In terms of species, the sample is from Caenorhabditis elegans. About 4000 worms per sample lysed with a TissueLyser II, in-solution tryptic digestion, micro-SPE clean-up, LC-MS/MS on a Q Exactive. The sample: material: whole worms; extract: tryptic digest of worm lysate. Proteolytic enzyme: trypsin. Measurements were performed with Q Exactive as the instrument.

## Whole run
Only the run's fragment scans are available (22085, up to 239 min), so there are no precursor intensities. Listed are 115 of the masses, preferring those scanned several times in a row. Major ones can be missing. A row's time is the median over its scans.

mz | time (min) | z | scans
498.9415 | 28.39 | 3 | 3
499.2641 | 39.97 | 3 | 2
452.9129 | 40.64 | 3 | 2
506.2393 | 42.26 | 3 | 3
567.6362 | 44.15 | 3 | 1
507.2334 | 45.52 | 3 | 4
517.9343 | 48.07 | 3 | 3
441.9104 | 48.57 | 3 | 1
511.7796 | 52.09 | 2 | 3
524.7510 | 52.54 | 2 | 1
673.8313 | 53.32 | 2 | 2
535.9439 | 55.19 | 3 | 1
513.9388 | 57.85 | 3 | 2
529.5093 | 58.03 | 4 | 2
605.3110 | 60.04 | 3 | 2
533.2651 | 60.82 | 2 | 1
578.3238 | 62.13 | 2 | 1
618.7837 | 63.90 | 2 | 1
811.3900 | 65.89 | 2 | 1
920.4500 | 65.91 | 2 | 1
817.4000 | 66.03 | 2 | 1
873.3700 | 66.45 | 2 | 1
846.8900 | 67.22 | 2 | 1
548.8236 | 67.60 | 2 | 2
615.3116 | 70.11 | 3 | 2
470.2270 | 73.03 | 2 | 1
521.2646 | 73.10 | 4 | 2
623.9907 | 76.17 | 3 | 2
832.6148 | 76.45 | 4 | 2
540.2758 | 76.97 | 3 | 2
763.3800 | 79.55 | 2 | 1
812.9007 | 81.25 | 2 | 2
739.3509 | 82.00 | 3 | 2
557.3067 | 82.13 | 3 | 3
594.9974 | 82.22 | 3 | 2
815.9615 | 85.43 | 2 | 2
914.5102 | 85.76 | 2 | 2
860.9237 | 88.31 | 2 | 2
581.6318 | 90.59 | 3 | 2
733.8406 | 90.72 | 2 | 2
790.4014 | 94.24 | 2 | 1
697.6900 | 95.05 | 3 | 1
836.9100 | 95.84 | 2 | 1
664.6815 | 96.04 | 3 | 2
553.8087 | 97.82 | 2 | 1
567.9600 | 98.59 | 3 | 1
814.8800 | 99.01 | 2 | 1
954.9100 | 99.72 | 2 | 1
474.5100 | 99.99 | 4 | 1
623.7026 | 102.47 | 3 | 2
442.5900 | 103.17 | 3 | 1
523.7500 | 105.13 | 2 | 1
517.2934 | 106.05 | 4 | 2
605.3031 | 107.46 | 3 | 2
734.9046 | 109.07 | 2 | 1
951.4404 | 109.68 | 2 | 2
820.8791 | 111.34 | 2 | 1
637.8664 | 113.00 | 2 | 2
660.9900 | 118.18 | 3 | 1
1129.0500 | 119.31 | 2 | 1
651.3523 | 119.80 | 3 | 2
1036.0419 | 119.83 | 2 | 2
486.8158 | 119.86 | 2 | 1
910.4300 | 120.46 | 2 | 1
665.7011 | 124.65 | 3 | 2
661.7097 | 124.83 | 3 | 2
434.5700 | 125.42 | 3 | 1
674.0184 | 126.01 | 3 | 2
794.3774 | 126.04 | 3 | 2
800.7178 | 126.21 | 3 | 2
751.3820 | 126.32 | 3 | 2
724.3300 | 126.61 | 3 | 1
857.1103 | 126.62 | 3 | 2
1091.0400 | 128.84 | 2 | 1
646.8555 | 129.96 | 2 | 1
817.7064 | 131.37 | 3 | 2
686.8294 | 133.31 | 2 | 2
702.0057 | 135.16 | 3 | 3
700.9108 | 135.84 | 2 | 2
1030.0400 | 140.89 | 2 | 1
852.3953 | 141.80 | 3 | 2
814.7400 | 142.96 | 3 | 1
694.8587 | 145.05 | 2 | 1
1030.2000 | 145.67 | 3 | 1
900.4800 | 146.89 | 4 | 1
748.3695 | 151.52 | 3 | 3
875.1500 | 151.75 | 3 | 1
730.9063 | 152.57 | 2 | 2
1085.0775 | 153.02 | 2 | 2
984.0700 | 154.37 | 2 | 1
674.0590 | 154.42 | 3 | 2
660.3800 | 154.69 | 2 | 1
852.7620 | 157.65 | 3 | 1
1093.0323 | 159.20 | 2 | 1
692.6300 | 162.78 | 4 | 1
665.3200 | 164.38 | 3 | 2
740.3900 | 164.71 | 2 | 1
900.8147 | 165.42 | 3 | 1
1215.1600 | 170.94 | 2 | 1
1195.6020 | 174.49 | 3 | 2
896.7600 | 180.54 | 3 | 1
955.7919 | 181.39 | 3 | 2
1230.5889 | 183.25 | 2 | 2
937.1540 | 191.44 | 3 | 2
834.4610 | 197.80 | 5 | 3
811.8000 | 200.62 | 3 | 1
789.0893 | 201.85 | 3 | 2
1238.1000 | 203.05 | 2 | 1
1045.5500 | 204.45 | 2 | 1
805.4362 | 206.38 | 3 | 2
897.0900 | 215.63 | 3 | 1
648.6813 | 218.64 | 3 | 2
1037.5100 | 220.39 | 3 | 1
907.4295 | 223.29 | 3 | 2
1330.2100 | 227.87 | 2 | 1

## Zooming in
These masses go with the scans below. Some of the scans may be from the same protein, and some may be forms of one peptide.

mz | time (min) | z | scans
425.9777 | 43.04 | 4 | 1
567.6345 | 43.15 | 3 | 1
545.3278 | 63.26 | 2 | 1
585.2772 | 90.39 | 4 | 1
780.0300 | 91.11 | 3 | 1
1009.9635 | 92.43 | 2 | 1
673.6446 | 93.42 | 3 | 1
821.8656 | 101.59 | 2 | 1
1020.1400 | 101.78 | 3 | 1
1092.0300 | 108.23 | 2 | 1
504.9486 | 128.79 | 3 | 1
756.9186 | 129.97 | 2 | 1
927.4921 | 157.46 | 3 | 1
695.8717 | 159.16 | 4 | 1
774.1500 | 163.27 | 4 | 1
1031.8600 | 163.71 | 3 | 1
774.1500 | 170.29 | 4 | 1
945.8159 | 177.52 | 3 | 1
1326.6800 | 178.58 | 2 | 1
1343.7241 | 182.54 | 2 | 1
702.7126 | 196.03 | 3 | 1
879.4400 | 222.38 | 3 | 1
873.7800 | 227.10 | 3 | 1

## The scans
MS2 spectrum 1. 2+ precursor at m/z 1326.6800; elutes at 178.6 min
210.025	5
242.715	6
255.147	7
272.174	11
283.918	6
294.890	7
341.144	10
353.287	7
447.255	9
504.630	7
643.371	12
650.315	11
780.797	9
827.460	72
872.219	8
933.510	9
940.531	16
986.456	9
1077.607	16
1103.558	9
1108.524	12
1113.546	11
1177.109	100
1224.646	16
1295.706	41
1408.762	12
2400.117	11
Match: WLPAGDTMLQMIAFHLPSPVTAQK (very likely)
Ions assigned:
1177.11: y22++
827.46: y8
1295.71: y12
1077.61: y10
940.53: y9
1224.65: y23-H2O++
643.37: y6
1113.55: b10
272.17: a2
341.14: int. PAGD
447.26: y4
1103.56: b20++

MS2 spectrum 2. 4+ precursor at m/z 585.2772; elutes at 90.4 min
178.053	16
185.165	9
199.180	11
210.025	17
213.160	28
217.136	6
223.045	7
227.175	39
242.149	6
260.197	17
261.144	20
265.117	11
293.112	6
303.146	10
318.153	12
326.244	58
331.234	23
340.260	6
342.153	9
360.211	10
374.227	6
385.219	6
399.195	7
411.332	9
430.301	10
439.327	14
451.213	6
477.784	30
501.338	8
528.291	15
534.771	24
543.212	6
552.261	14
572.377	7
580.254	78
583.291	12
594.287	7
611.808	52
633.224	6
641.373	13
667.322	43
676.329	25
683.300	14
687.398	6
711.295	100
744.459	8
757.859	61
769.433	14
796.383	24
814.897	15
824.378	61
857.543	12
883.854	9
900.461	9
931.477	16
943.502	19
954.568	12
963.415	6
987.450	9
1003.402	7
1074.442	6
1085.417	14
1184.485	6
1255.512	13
Match: YRMEMLYEGPHDDEAAVAIK (near certain)
Ions assigned:
711.30: b5
580.25: b4
824.38: b6
757.86: y14++
611.81: y12++
667.32: y13-H2O++
676.33: y13++
534.77: y10++
796.38: a6
331.23: y3
260.20: y2
931.48: y9
552.26: a4
683.30: a5
583.29: y11++
265.12: int. YE-CO
430.30: y4
303.15: b2-NH3
987.45: b7
883.85: b14++
501.34: y5
572.38: y6
242.15: int. AAV
293.11: int. YE
451.21: b3

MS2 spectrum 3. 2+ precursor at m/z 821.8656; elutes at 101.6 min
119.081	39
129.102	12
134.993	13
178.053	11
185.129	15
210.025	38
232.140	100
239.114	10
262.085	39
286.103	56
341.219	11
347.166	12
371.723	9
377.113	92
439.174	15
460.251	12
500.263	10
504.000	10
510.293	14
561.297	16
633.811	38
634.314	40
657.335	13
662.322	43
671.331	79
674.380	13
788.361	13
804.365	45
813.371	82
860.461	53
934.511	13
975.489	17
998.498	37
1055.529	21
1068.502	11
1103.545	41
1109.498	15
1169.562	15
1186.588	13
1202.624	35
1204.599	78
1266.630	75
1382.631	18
Match: TC[Carbamidomethyl]DPNGPLMM[Oxidation]YISK (very likely); alternatively TC[Carbamidomethyl]DPNGPLM[Oxidation]MYISK (long shot)
Localization is not certain.
Ions assigned for the first candidate:
377.11: b3
1266.63: y11
634.31: y11++ M+1
262.09: b2
633.81: y11++
998.50: y8
1202.62: y11-CH4SO
1055.53: y9
1169.56: y10
510.29: y4
657.34: y5
788.36: y6
934.51: y8-CH4SO
129.10: y1-H2O

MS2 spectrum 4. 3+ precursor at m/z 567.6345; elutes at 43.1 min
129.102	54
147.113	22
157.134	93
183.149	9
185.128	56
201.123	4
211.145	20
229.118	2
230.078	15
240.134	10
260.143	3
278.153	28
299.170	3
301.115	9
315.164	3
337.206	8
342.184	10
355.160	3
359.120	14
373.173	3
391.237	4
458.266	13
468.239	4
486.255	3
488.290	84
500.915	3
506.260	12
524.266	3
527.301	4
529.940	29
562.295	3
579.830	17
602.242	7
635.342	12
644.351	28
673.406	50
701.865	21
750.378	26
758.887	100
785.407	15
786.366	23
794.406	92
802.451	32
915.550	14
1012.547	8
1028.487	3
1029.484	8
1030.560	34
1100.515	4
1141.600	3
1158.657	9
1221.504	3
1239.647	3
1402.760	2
Match: LANDEKDLEGKPLMK (near certain)
Ions assigned:
758.89: y13++
157.13: a2
794.41: y14++
488.29: y4
185.13: b2
129.10: y1-H2O
673.41: y6
1030.56: y9
802.45: y7
529.94: y14+++
644.35: y11++
278.15: y2
750.38: y13-NH3++
786.37: b7
147.11: y1
701.87: y12++
211.15: int. PL
579.83: y10++
230.08: int. ND
359.12: int. NDE
458.27: y8++
506.26: y13+++
635.34: y11-H2O++
342.18: int. PLM
1158.66: y10
183.15: int. PL-CO
301.12: int. AND
1012.55: y9-H2O
337.21: y6++
201.12: int. DL-CO
391.24: y3
486.26: int. EKDL
260.14: y2-H2O
299.17: b3
1028.49: b9
315.16: int. EGK
355.16: int. DEK-H2O
373.17: int. DEK
229.12: int. DL

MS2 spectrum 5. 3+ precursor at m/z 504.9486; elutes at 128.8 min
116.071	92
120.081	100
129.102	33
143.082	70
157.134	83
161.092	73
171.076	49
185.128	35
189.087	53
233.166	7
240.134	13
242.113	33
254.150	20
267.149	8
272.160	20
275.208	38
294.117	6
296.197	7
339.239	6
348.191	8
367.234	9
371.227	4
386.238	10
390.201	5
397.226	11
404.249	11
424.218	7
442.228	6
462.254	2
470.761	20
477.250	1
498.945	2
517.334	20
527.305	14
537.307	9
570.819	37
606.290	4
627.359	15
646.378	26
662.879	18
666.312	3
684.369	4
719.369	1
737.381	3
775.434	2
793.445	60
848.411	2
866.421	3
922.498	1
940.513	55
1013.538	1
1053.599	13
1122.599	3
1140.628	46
Match: STAISLFFELEKK (near certain)
Ions assigned:
120.08: imm F
157.13: int. AI-CO
161.09: a2
793.45: y6
940.51: y7
189.09: b2
171.08: b2-H2O
1140.63: y9
275.21: y2
570.82: y9++
185.13: int. AI
129.10: y1-H2O
242.11: b3-H2O
646.38: y5
470.76: y7++
254.15: int. AIS-H2O
517.33: y4
272.16: int. AIS
662.88: y11++
627.36: y10++
527.31: y8++
1053.60: y8
404.25: y3
397.23: y6++
386.24: y3-H2O
348.19: int. SLF
442.23: b5-H2O
390.20: int. FEL
371.23: int. LEK
775.43: y6-H2O
498.95: parent-H2O+++
922.50: y7-H2O

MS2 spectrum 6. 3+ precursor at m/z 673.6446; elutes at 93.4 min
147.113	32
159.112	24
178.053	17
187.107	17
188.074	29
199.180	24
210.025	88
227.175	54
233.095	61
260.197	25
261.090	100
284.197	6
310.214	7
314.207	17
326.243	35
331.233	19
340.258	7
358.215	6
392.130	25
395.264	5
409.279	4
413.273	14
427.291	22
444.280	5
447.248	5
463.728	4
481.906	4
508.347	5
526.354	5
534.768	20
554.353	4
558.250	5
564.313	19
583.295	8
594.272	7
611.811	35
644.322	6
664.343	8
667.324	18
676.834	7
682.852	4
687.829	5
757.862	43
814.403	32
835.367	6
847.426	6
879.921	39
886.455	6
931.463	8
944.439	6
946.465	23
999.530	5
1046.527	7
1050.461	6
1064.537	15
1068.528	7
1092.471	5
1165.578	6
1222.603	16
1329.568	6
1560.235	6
Relative to scan 2, this peptide measures about 319.17 Da lighter. Recurring here: scan 2's y2, y3, y9, y10++, y11++, y12++ and y14++. Moved by the same mass: scan 2's b4 to 261.09 (b2 here), b5 to 392.13 (b3 here).
Match: MEMLYEGPHDDEAAVAIK (near certain)
Ions assigned:
261.09: b2
233.10: a2
757.86: y14++
879.92: y16++
611.81: y12++
814.40: y15++
147.11: y1
260.20: y2
392.13: b3
534.77: y10++
331.23: y3
667.32: y13-H2O++
314.21: y3-NH3
1222.60: y12
413.27: y4-NH3
583.30: y11++
931.46: y9
1068.53: y10
944.44: y17++
284.20: int. VAI
1165.58: y11

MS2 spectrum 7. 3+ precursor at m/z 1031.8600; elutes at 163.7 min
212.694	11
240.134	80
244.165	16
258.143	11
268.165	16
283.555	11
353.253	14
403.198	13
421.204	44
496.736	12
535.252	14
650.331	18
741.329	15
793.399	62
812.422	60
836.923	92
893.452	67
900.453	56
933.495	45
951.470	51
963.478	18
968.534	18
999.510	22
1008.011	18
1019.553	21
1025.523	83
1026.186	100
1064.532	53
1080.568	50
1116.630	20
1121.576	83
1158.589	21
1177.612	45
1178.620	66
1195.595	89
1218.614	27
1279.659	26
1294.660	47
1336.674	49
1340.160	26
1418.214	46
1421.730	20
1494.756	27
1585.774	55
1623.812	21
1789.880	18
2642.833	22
Match: EKYNGFLINLIDSPGHVDFSSEVTAALR with an M+1 precursor (toss-up); alternatively EKYN[Deamidated]GFLINLIDSPGHVDFSSEVTAALR (toss-up)
The extra dalton could be deamidation or an isotope peak.
Ions assigned for the first candidate:
836.92: y16++
1195.60: y11
1025.52: parent-H2O+++
240.13: b2-H2O
793.40: y15++
1585.77: y15
1064.53: y20++
1080.57: y10
1336.67: y25++
1294.66: y12
1418.21: y26++
933.50: y9
1177.61: y22++
421.20: b3
1279.66: y24++
535.25: b4
403.20: b3-H2O
258.14: b2

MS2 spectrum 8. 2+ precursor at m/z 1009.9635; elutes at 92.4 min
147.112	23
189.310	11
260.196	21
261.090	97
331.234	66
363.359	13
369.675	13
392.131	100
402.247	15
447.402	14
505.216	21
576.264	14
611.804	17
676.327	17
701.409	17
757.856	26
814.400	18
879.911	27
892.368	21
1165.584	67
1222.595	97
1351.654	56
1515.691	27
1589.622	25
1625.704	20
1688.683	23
The same neutral mass as scan 6, in a different charge state. Recurring here: scan 6's y2, y3, y11, y12, y12++, y14++, y15++ and y16++.
Match: MEMLYEGPHDDEAAVAIK (near certain)
Ions assigned:
392.13: b3
261.09: b2
1222.60: y12
1165.58: y11
331.23: y3
1351.65: y13
879.91: y16++
757.86: y14++
1589.62: b14
147.11: y1
1688.68: b15
260.20: y2
505.22: b4
814.40: y15++
611.80: y12++
676.33: y13++
701.41: y7

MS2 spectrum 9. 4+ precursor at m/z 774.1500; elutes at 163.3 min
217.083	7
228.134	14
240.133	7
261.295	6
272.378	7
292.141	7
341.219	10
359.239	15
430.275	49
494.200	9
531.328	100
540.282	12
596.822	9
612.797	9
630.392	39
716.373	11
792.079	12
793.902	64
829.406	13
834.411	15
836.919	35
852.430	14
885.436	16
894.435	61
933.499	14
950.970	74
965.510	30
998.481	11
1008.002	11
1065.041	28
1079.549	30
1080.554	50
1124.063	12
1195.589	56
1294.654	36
Match: EKYNGFLINLIDSPGHVDFSSEVTAALR with an M+1 precursor (near certain)
Ions assigned:
531.33: y5
950.97: y18++
793.90: b14-H2O++
894.44: y17++
1195.59: y11
1080.55: y10
430.28: y4
630.39: y6
1294.65: y12
836.92: y16++
1079.55: b9
965.51: b8
885.44: y17-H2O++
834.41: b7-H2O
359.24: y3
228.13: int. IN
933.50: y9
852.43: b7
540.28: b9++
1124.06: b20++
998.48: b18-NH3++
716.37: y13++
341.22: int. LIN
596.82: b10++
240.13: b2-H2O
217.08: int. SE
292.14: int. PGH

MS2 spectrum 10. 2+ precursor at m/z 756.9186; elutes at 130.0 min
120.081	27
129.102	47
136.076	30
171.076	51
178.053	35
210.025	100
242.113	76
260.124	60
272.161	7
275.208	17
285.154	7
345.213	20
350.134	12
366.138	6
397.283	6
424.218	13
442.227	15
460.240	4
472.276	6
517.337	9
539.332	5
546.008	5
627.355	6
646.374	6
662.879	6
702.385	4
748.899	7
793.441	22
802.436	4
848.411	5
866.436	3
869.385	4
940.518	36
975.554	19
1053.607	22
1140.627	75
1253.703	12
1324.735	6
The same neutral mass as scan 5, at another charge. Recurring here: scan 5's y4, y5, y6, y7, y8, y9, y10++ and y11++.
Match: STAISLFFELEKK (near certain)
Ions assigned:
242.11: b3-H2O
1140.63: y9
260.12: b3
171.08: b2-H2O
129.10: y1-H2O
940.52: y7
120.08: imm F
793.44: y6
1053.61: y8
275.21: y2
442.23: b5-H2O
1253.70: y10
517.34: y4
272.16: int. AIS
662.88: y11++
1324.74: y11
646.37: y5
627.36: y10++
702.39: b7-H2O
460.24: b5

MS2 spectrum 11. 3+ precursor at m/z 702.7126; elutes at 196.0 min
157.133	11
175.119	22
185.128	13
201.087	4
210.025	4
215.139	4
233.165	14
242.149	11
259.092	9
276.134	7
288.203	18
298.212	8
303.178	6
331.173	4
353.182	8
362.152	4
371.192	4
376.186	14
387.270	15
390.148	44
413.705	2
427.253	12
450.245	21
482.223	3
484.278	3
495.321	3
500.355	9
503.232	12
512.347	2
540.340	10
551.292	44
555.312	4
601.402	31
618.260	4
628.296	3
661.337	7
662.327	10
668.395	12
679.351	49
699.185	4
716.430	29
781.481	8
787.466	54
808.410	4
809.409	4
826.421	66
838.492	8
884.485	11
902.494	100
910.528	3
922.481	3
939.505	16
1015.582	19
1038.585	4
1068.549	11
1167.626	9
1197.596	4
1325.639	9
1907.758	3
Match: ALLELQLGAEELFQTFQR (near certain)
Ions assigned:
826.42: y6
679.35: y5
551.29: y4
175.12: y1
450.25: y3
939.51: y7
185.13: b2
427.25: b4
668.40: b6
157.13: a2
1068.55: y8
242.15: int. LQ
540.34: b5
662.33: y5-NH3
1167.63: b11
259.09: int. EE
1325.64: y11
781.48: b7
353.18: int. ELQ-H2O
298.21: b3
661.34: y5-H2O
276.13: int. FQ
303.18: y2
371.19: int. ELQ
809.41: y6-H2O M+1
808.41: y6-H2O
1197.60: y9
201.09: int. AE
1038.59: b10
331.17: y5-H2O++
484.28: int. LELQ
922.48: y7-NH3
512.35: a5

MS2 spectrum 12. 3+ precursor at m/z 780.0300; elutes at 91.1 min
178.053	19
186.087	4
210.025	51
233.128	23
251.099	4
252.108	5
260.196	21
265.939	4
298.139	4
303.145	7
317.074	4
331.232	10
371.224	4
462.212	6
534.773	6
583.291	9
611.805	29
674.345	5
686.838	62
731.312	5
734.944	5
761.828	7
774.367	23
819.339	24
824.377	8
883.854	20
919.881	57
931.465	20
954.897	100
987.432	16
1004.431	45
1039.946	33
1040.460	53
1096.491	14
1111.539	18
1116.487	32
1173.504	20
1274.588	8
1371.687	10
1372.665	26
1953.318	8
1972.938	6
The same neutral mass as scan 2, at another charge. Recurring here: scan 2's b7, b14++, y2, y3, y9, y10++, y11++ and y12++.
Match: YRMEMLYEGPHDDEAAVAIK (near certain)
Ions assigned:
954.90: b16++
1004.43: b17++
1039.95: b18++
1116.49: b8
611.81: y12++
819.34: b13++
260.20: y2
883.85: b14++
1173.50: b9
931.47: y9
987.43: b7
1096.49: b19++
331.23: y3
583.29: y11++
824.38: b6
303.15: b2-NH3
761.83: b12++
534.77: y10++

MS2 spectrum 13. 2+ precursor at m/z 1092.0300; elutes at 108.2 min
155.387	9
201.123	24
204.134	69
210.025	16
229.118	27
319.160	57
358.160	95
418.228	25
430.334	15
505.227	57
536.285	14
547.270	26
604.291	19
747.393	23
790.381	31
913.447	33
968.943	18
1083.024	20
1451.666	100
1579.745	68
Match: DLEFVKGENQFETVEVDGK (near certain)
Ions assigned:
1451.67: y13
358.16: b3
204.13: y2
1579.75: y14
505.23: b4
319.16: y3
913.45: y16++
790.38: y14++
229.12: b2
547.27: y5
418.23: y4
201.12: a2
747.39: y7
1083.02: parent-H2O++
604.29: b5

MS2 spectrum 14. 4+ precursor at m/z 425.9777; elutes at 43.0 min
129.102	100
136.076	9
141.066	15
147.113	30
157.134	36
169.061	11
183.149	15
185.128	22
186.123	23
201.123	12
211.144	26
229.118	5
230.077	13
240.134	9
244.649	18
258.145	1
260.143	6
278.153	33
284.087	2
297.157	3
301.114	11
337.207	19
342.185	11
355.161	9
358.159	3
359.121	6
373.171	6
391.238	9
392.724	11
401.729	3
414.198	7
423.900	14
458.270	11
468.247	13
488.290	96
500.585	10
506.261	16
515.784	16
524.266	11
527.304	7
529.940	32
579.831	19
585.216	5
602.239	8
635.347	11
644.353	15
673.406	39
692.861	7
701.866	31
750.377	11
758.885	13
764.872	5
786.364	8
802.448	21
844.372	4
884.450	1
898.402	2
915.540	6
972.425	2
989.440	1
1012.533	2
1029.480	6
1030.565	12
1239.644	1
Same neutral mass as scan 4, at another charge and at about the same time. Recurring here: scan 4's y8++, y9, y10++, y11++, y12++, y13++, y13+++ and y14+++.
Match: LANDEKDLEGKPLMK (near certain)
Ions assigned:
129.10: y1-H2O
488.29: y4
673.41: y6
157.13: a2
278.15: y2
529.94: y14+++
701.87: y12++
147.11: y1
211.14: int. PL
186.12: int. GK
185.13: b2
802.45: y7
337.21: y6++
579.83: y10++
244.65: y4++
515.78: y9++
506.26: y13+++
644.35: y11++
183.15: int. PL-CO
758.89: y13++
230.08: int. ND
468.25: y12+++
201.12: int. DL-CO
1030.57: y9
342.19: int. PLM
301.11: int. AND
458.27: y8++
750.38: y13-NH3++
392.72: y7-H2O++
635.35: y11-H2O++
355.16: int. DEK-H2O
240.13: int. EK-H2O
391.24: y3
786.36: b7
692.86: y12-H2O++
414.20: b4
915.54: y8
359.12: int. NDE
373.17: int. DEK
260.14: y2-H2O
229.12: int. DL
358.16: int. DLE
401.73: y7++
258.15: int. EK

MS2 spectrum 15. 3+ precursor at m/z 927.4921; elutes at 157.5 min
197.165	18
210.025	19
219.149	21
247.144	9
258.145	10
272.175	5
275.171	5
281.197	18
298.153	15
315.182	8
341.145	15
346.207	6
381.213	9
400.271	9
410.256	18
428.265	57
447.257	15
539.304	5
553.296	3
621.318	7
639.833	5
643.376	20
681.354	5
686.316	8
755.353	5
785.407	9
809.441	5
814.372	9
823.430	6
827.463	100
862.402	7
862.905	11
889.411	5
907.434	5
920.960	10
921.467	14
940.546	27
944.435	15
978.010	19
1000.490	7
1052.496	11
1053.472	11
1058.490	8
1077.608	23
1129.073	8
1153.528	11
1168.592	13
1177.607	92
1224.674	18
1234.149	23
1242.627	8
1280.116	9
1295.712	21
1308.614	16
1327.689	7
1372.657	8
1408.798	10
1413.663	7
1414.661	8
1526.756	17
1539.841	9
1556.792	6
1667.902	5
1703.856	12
Against scan 1, this peptide measures about 128.11 Da heavier. The peaks in common include that scan's y4, y6, y8, y9, y10 and y12.
Match: KWLPAGDTMLQMIAFHLPSPVTAQK (near certain)
Ions assigned:
827.46: y8
428.27: b3
940.55: y9
1077.61: y10
1295.71: y12
643.38: y6
1224.67: y11
410.26: b3-H2O
298.15: b2-NH3
447.26: y4
341.15: int. PAGD
921.47: b16++ M+1
1168.59: y22-NH3++
1703.86: b15
920.96: b16++
258.15: y2-NH3
1408.80: y13
400.27: a3
381.21: int. PSPV
1539.84: y14
315.18: b2
1372.66: b12
1000.49: b9
621.32: b11++
346.21: y3
1556.79: b14
275.17: y2
809.44: y8-H2O
539.30: y10++
1667.90: y15
553.30: int. PSPVTA

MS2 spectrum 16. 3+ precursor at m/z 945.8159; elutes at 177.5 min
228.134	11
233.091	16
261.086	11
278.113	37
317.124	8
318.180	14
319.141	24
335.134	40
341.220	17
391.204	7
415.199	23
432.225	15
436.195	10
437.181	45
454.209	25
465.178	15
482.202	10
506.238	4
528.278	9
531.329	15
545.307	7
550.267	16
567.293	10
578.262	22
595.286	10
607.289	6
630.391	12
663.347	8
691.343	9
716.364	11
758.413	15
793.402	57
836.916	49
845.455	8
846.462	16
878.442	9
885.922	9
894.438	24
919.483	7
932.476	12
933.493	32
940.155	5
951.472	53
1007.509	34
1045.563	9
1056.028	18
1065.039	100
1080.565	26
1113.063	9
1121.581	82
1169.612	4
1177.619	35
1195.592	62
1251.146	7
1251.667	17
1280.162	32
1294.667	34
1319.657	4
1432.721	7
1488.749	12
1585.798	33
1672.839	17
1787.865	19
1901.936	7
Match: YNGFLINLIDSPGHVDFSSEVTAALR (near certain)
Ions assigned:
1195.59: y11
793.40: y15++
836.92: y16++
335.13: b3
278.11: b2
1177.62: y22++
1294.67: y12
1007.51: y19++
1585.80: y15
933.49: y9
1080.57: y10
454.21: a4
894.44: y17++
319.14: int. NGF
578.26: b5-NH3
1787.87: y17
1056.03: y20-NH3++
1672.84: y16
341.22: int. LIN
846.46: y8
465.18: b4-NH3
432.23: int. NGFL
531.33: y5
318.18: int. GFL
1488.75: y14
630.39: y6
228.13: int. IN
716.36: y13++
261.09: b2-NH3
482.20: b4
595.29: b5
567.29: a5
885.92: y17-NH3++
691.34: b6-NH3
878.44: b16++
317.12: b3-H2O
1251.15: y23++
506.24: int. PGHVD

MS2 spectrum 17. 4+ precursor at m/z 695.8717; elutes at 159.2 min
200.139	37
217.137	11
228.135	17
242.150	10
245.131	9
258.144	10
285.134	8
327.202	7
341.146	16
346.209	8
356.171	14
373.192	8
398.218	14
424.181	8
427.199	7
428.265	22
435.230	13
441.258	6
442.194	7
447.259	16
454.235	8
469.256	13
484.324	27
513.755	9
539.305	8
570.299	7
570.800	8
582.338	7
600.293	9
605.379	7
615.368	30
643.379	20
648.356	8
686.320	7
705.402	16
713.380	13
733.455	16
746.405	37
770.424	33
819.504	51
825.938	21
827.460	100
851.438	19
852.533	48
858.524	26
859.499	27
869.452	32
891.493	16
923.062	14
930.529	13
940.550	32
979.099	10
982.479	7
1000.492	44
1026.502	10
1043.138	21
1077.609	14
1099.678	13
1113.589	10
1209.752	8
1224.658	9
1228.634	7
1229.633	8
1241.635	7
The same neutral mass as scan 15, in a different charge state, but 2 min later. Recurring here: that scan's y3, y4, y6, y8, y9, y10, y10++ and y11.
Match: KWLPAGDTMLQMIAFHLPSPVTAQK (near certain)
Ions assigned:
827.46: y8
1000.49: b9
770.42: y14++
940.55: y9
869.45: b8
428.27: b3
825.94: y15-NH3++
643.38: y6
851.44: b8-H2O
341.15: int. PAGD
447.26: y4
1077.61: y10
356.17: int. AFH
398.22: int. FHL
713.38: b19+++
435.23: b8++
469.26: int. IAFH
217.14: int. ML-CO
1113.59: b10
242.15: int. LQ
258.14: y2-NH3
245.13: int. ML
1224.66: y11
346.21: y3
648.36: y12++
285.13: int. FH
539.31: y10++
373.19: int. MLQ
442.19: int. PAGDT
1241.64: b11
982.48: b9-H2O

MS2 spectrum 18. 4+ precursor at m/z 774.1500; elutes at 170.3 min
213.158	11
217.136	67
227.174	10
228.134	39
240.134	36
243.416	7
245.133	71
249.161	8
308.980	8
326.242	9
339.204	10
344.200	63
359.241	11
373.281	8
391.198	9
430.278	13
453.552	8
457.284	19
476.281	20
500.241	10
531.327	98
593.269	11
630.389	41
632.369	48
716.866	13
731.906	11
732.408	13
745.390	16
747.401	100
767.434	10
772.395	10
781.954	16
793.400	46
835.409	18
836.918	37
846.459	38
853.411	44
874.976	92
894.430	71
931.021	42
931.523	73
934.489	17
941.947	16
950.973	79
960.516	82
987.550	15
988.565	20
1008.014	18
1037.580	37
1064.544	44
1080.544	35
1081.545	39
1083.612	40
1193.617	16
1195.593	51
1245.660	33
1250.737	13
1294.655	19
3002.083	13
Against scan 16, this peptide measures about 258.15 Da heavier. Shared peaks include scan 16's y5, y6, y8, y11, y12, y15++, y16++ and y17++.
Match: EKYN[Deamidated]GFLINLIDSPGHVDFSSEVTAALR (very likely)
Ions assigned:
531.33: y5
950.97: y18++
894.43: y17++
1195.59: y11
793.40: y15++
1064.54: y20++
853.41: b7
630.39: y6
1081.55: b9 M+1
846.46: y8
836.92: y16++
240.13: b2-H2O
1080.54: b9
1294.66: y12
835.41: b7-H2O
1193.62: b10
430.28: y4
359.24: y3

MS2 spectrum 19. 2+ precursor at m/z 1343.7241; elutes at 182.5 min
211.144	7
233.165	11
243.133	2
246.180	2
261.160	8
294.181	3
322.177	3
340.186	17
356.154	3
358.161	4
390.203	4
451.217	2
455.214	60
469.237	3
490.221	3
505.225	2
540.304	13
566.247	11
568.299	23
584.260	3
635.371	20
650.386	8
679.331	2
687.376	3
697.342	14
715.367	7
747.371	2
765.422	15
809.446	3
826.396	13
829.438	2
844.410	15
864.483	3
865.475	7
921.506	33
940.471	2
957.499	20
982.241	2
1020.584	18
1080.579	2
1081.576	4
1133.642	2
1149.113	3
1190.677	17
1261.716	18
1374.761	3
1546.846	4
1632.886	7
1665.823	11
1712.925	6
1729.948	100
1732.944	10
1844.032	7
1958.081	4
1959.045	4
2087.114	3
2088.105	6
Match: FIEPIEDIPSGNIAGLVGVDQYLVK (near certain)
Ions assigned:
1729.95: y17
455.21: int. PIED
921.51: y8
568.30: int. PIEDI
957.50: b8
1261.72: y12
1020.58: y9
340.19: int. IEP
1190.68: y11
765.42: y6
844.41: b7
826.40: b7-H2O
233.17: a2
261.16: b2
650.39: y5
865.48: y17++
211.14: int. PI
1632.89: y16
2088.11: y20 M+1
1712.93: y17-NH3
390.20: b3
358.16: int. IED
1958.08: y19
469.24: b4-H2O
2087.11: y20
1149.11: y22++
864.48: y7
322.18: int. IEP-H2O
356.15: int. PSGN
246.18: y2
243.13: int. IE
1133.64: y10

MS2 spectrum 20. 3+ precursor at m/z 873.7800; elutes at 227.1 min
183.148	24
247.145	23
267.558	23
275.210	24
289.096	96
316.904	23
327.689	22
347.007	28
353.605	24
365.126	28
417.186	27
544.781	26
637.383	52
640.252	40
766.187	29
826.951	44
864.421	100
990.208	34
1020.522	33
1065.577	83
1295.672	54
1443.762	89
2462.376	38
Match: GFC[Carbamidomethyl]QFVLDPIFMVFDAVMNIKK (very likely)
Ions assigned:
1065.58: y9
1295.67: y11
826.95: y14++
640.25: b5
365.13: b3
275.21: y2

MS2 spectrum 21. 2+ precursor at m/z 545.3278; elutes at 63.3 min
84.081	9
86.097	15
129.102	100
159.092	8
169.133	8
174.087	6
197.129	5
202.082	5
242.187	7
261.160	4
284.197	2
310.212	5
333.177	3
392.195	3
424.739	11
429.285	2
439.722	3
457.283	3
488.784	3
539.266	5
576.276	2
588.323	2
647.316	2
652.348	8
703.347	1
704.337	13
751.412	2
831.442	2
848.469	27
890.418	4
Match: IKPVLFMNK (near certain)
Ions assigned:
129.10: y1-H2O
848.47: y7
86.10: imm L/I
424.74: y7++
84.08: imm K-NH3
652.35: y5
242.19: b2
539.27: y4
310.21: int. PVL
261.16: y2
457.28: int. PVLF
392.20: y3
488.78: y8++
588.32: int. PVLFM
831.44: y7-NH3
751.41: y6

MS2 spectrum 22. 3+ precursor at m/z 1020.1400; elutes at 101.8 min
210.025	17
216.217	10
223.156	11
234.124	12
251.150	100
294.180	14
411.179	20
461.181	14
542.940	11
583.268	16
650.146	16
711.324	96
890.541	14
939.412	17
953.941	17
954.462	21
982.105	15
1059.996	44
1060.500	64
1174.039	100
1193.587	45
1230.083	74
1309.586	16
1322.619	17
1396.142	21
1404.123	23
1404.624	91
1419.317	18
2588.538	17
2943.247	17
Match: LHC[Carbamidomethyl]TAQPMPDGLADDIEGGTVNARDEFK with an M+1 precursor (very likely)
Ions assigned:
1174.04: y22++
251.15: b2
711.32: b6
1404.62: y26++ M+1
1060.50: y20++ M+1
1193.59: y11
1060.00: y20++
1404.12: y26++
411.18: b3
1322.62: y12
939.41: b8
583.27: b5
1309.59: b25-NH3++
982.11: y27+++
461.18: int. C[Carbamidomethyl]TAQ
294.18: y2
223.16: a2

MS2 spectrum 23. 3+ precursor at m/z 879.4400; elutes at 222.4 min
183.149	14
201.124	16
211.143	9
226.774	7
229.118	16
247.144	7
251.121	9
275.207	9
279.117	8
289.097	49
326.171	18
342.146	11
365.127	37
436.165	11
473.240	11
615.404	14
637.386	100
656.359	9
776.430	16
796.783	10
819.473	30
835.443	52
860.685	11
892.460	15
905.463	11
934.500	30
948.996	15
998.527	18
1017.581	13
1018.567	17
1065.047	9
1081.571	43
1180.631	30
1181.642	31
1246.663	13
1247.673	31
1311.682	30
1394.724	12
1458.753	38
Match: GFC[Carbamidomethyl]QFVLDPIFMVFDAVM[Oxidation]NIKK with an M+1 precursor (very likely); alternatively GFC[Carbamidomethyl]Q[Deamidated]FVLDPIFMVFDAVM[Oxidation]NIKK (long shot)
The extra dalton could be deamidation or an isotope peak.
Ions assigned for the first candidate:
1081.57: y9
1458.75: y12
365.13: b3
1247.67: y11-CH4SO
1181.64: y10 M+1
819.47: y7
1311.68: y11
1180.63: y10
934.50: y8
326.17: int. LDP
998.53: y17++
949.00: y16++
892.46: y15++
436.17: int. FC[Carbamidomethyl]Q
473.24: int. DPIF
275.21: y2

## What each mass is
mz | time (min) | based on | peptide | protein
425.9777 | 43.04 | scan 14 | LANDEKDLEGKPLMK | eef-2
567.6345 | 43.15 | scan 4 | LANDEKDLEGKPLMK | eef-2
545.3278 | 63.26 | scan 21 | IKPVLFMNK | eef-2
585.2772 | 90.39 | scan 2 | YRMEMLYEGPHDDEAAVAIK | eef-2
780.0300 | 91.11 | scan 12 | YRMEMLYEGPHDDEAAVAIK | eef-2
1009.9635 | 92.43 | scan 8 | MEMLYEGPHDDEAAVAIK | eef-2
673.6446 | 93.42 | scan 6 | MEMLYEGPHDDEAAVAIK | eef-2
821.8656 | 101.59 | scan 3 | TC[Carbamidomethyl]DPNGPLMM[Oxidation]YISK (site uncertain) | eef-2
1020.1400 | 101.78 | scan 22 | LHC[Carbamidomethyl]TAQPMPDGLADDIEGGTVNARDEFK with an M+1 precursor | eef-2
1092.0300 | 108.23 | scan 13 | DLEFVKGENQFETVEVDGK | eef-2
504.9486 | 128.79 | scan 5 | STAISLFFELEKK | eef-2
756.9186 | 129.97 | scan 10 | STAISLFFELEKK | eef-2
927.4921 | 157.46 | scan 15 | KWLPAGDTMLQMIAFHLPSPVTAQK | eef-2
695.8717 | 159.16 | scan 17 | KWLPAGDTMLQMIAFHLPSPVTAQK | eef-2
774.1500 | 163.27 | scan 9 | EKYNGFLINLIDSPGHVDFSSEVTAALR with an M+1 precursor | eef-2
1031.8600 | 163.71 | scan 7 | EKYNGFLINLIDSPGHVDFSSEVTAALR with an M+1 precursor (uncertain) | eef-2
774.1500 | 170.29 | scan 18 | EKYN[Deamidated]GFLINLIDSPGHVDFSSEVTAALR | eef-2
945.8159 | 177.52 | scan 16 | YNGFLINLIDSPGHVDFSSEVTAALR | eef-2
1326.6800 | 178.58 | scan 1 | WLPAGDTMLQMIAFHLPSPVTAQK | eef-2
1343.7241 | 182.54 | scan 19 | FIEPIEDIPSGNIAGLVGVDQYLVK | eef-2
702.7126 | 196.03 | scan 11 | ALLELQLGAEELFQTFQR | eef-2
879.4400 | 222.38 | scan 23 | GFC[Carbamidomethyl]QFVLDPIFMVFDAVM[Oxidation]NIKK with an M+1 precursor | eef-2
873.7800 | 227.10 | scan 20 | GFC[Carbamidomethyl]QFVLDPIFMVFDAVMNIKK | eef-2

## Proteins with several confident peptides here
- Scans 1, 2, 3, 4, 5, 6, 7, 8, 9, 10, 11, 12, 13, 14, 15, 16, 17, 18, 19, 20, 21, 22 and 23: 15 peptides of Elongation factor 2 (eef-2, P29691). These scans cover residues 72-103, 105-132, 163-171, 175-192, 282-303, 317-331, 336-394, 451-475 and 596-623 of its 852 residues.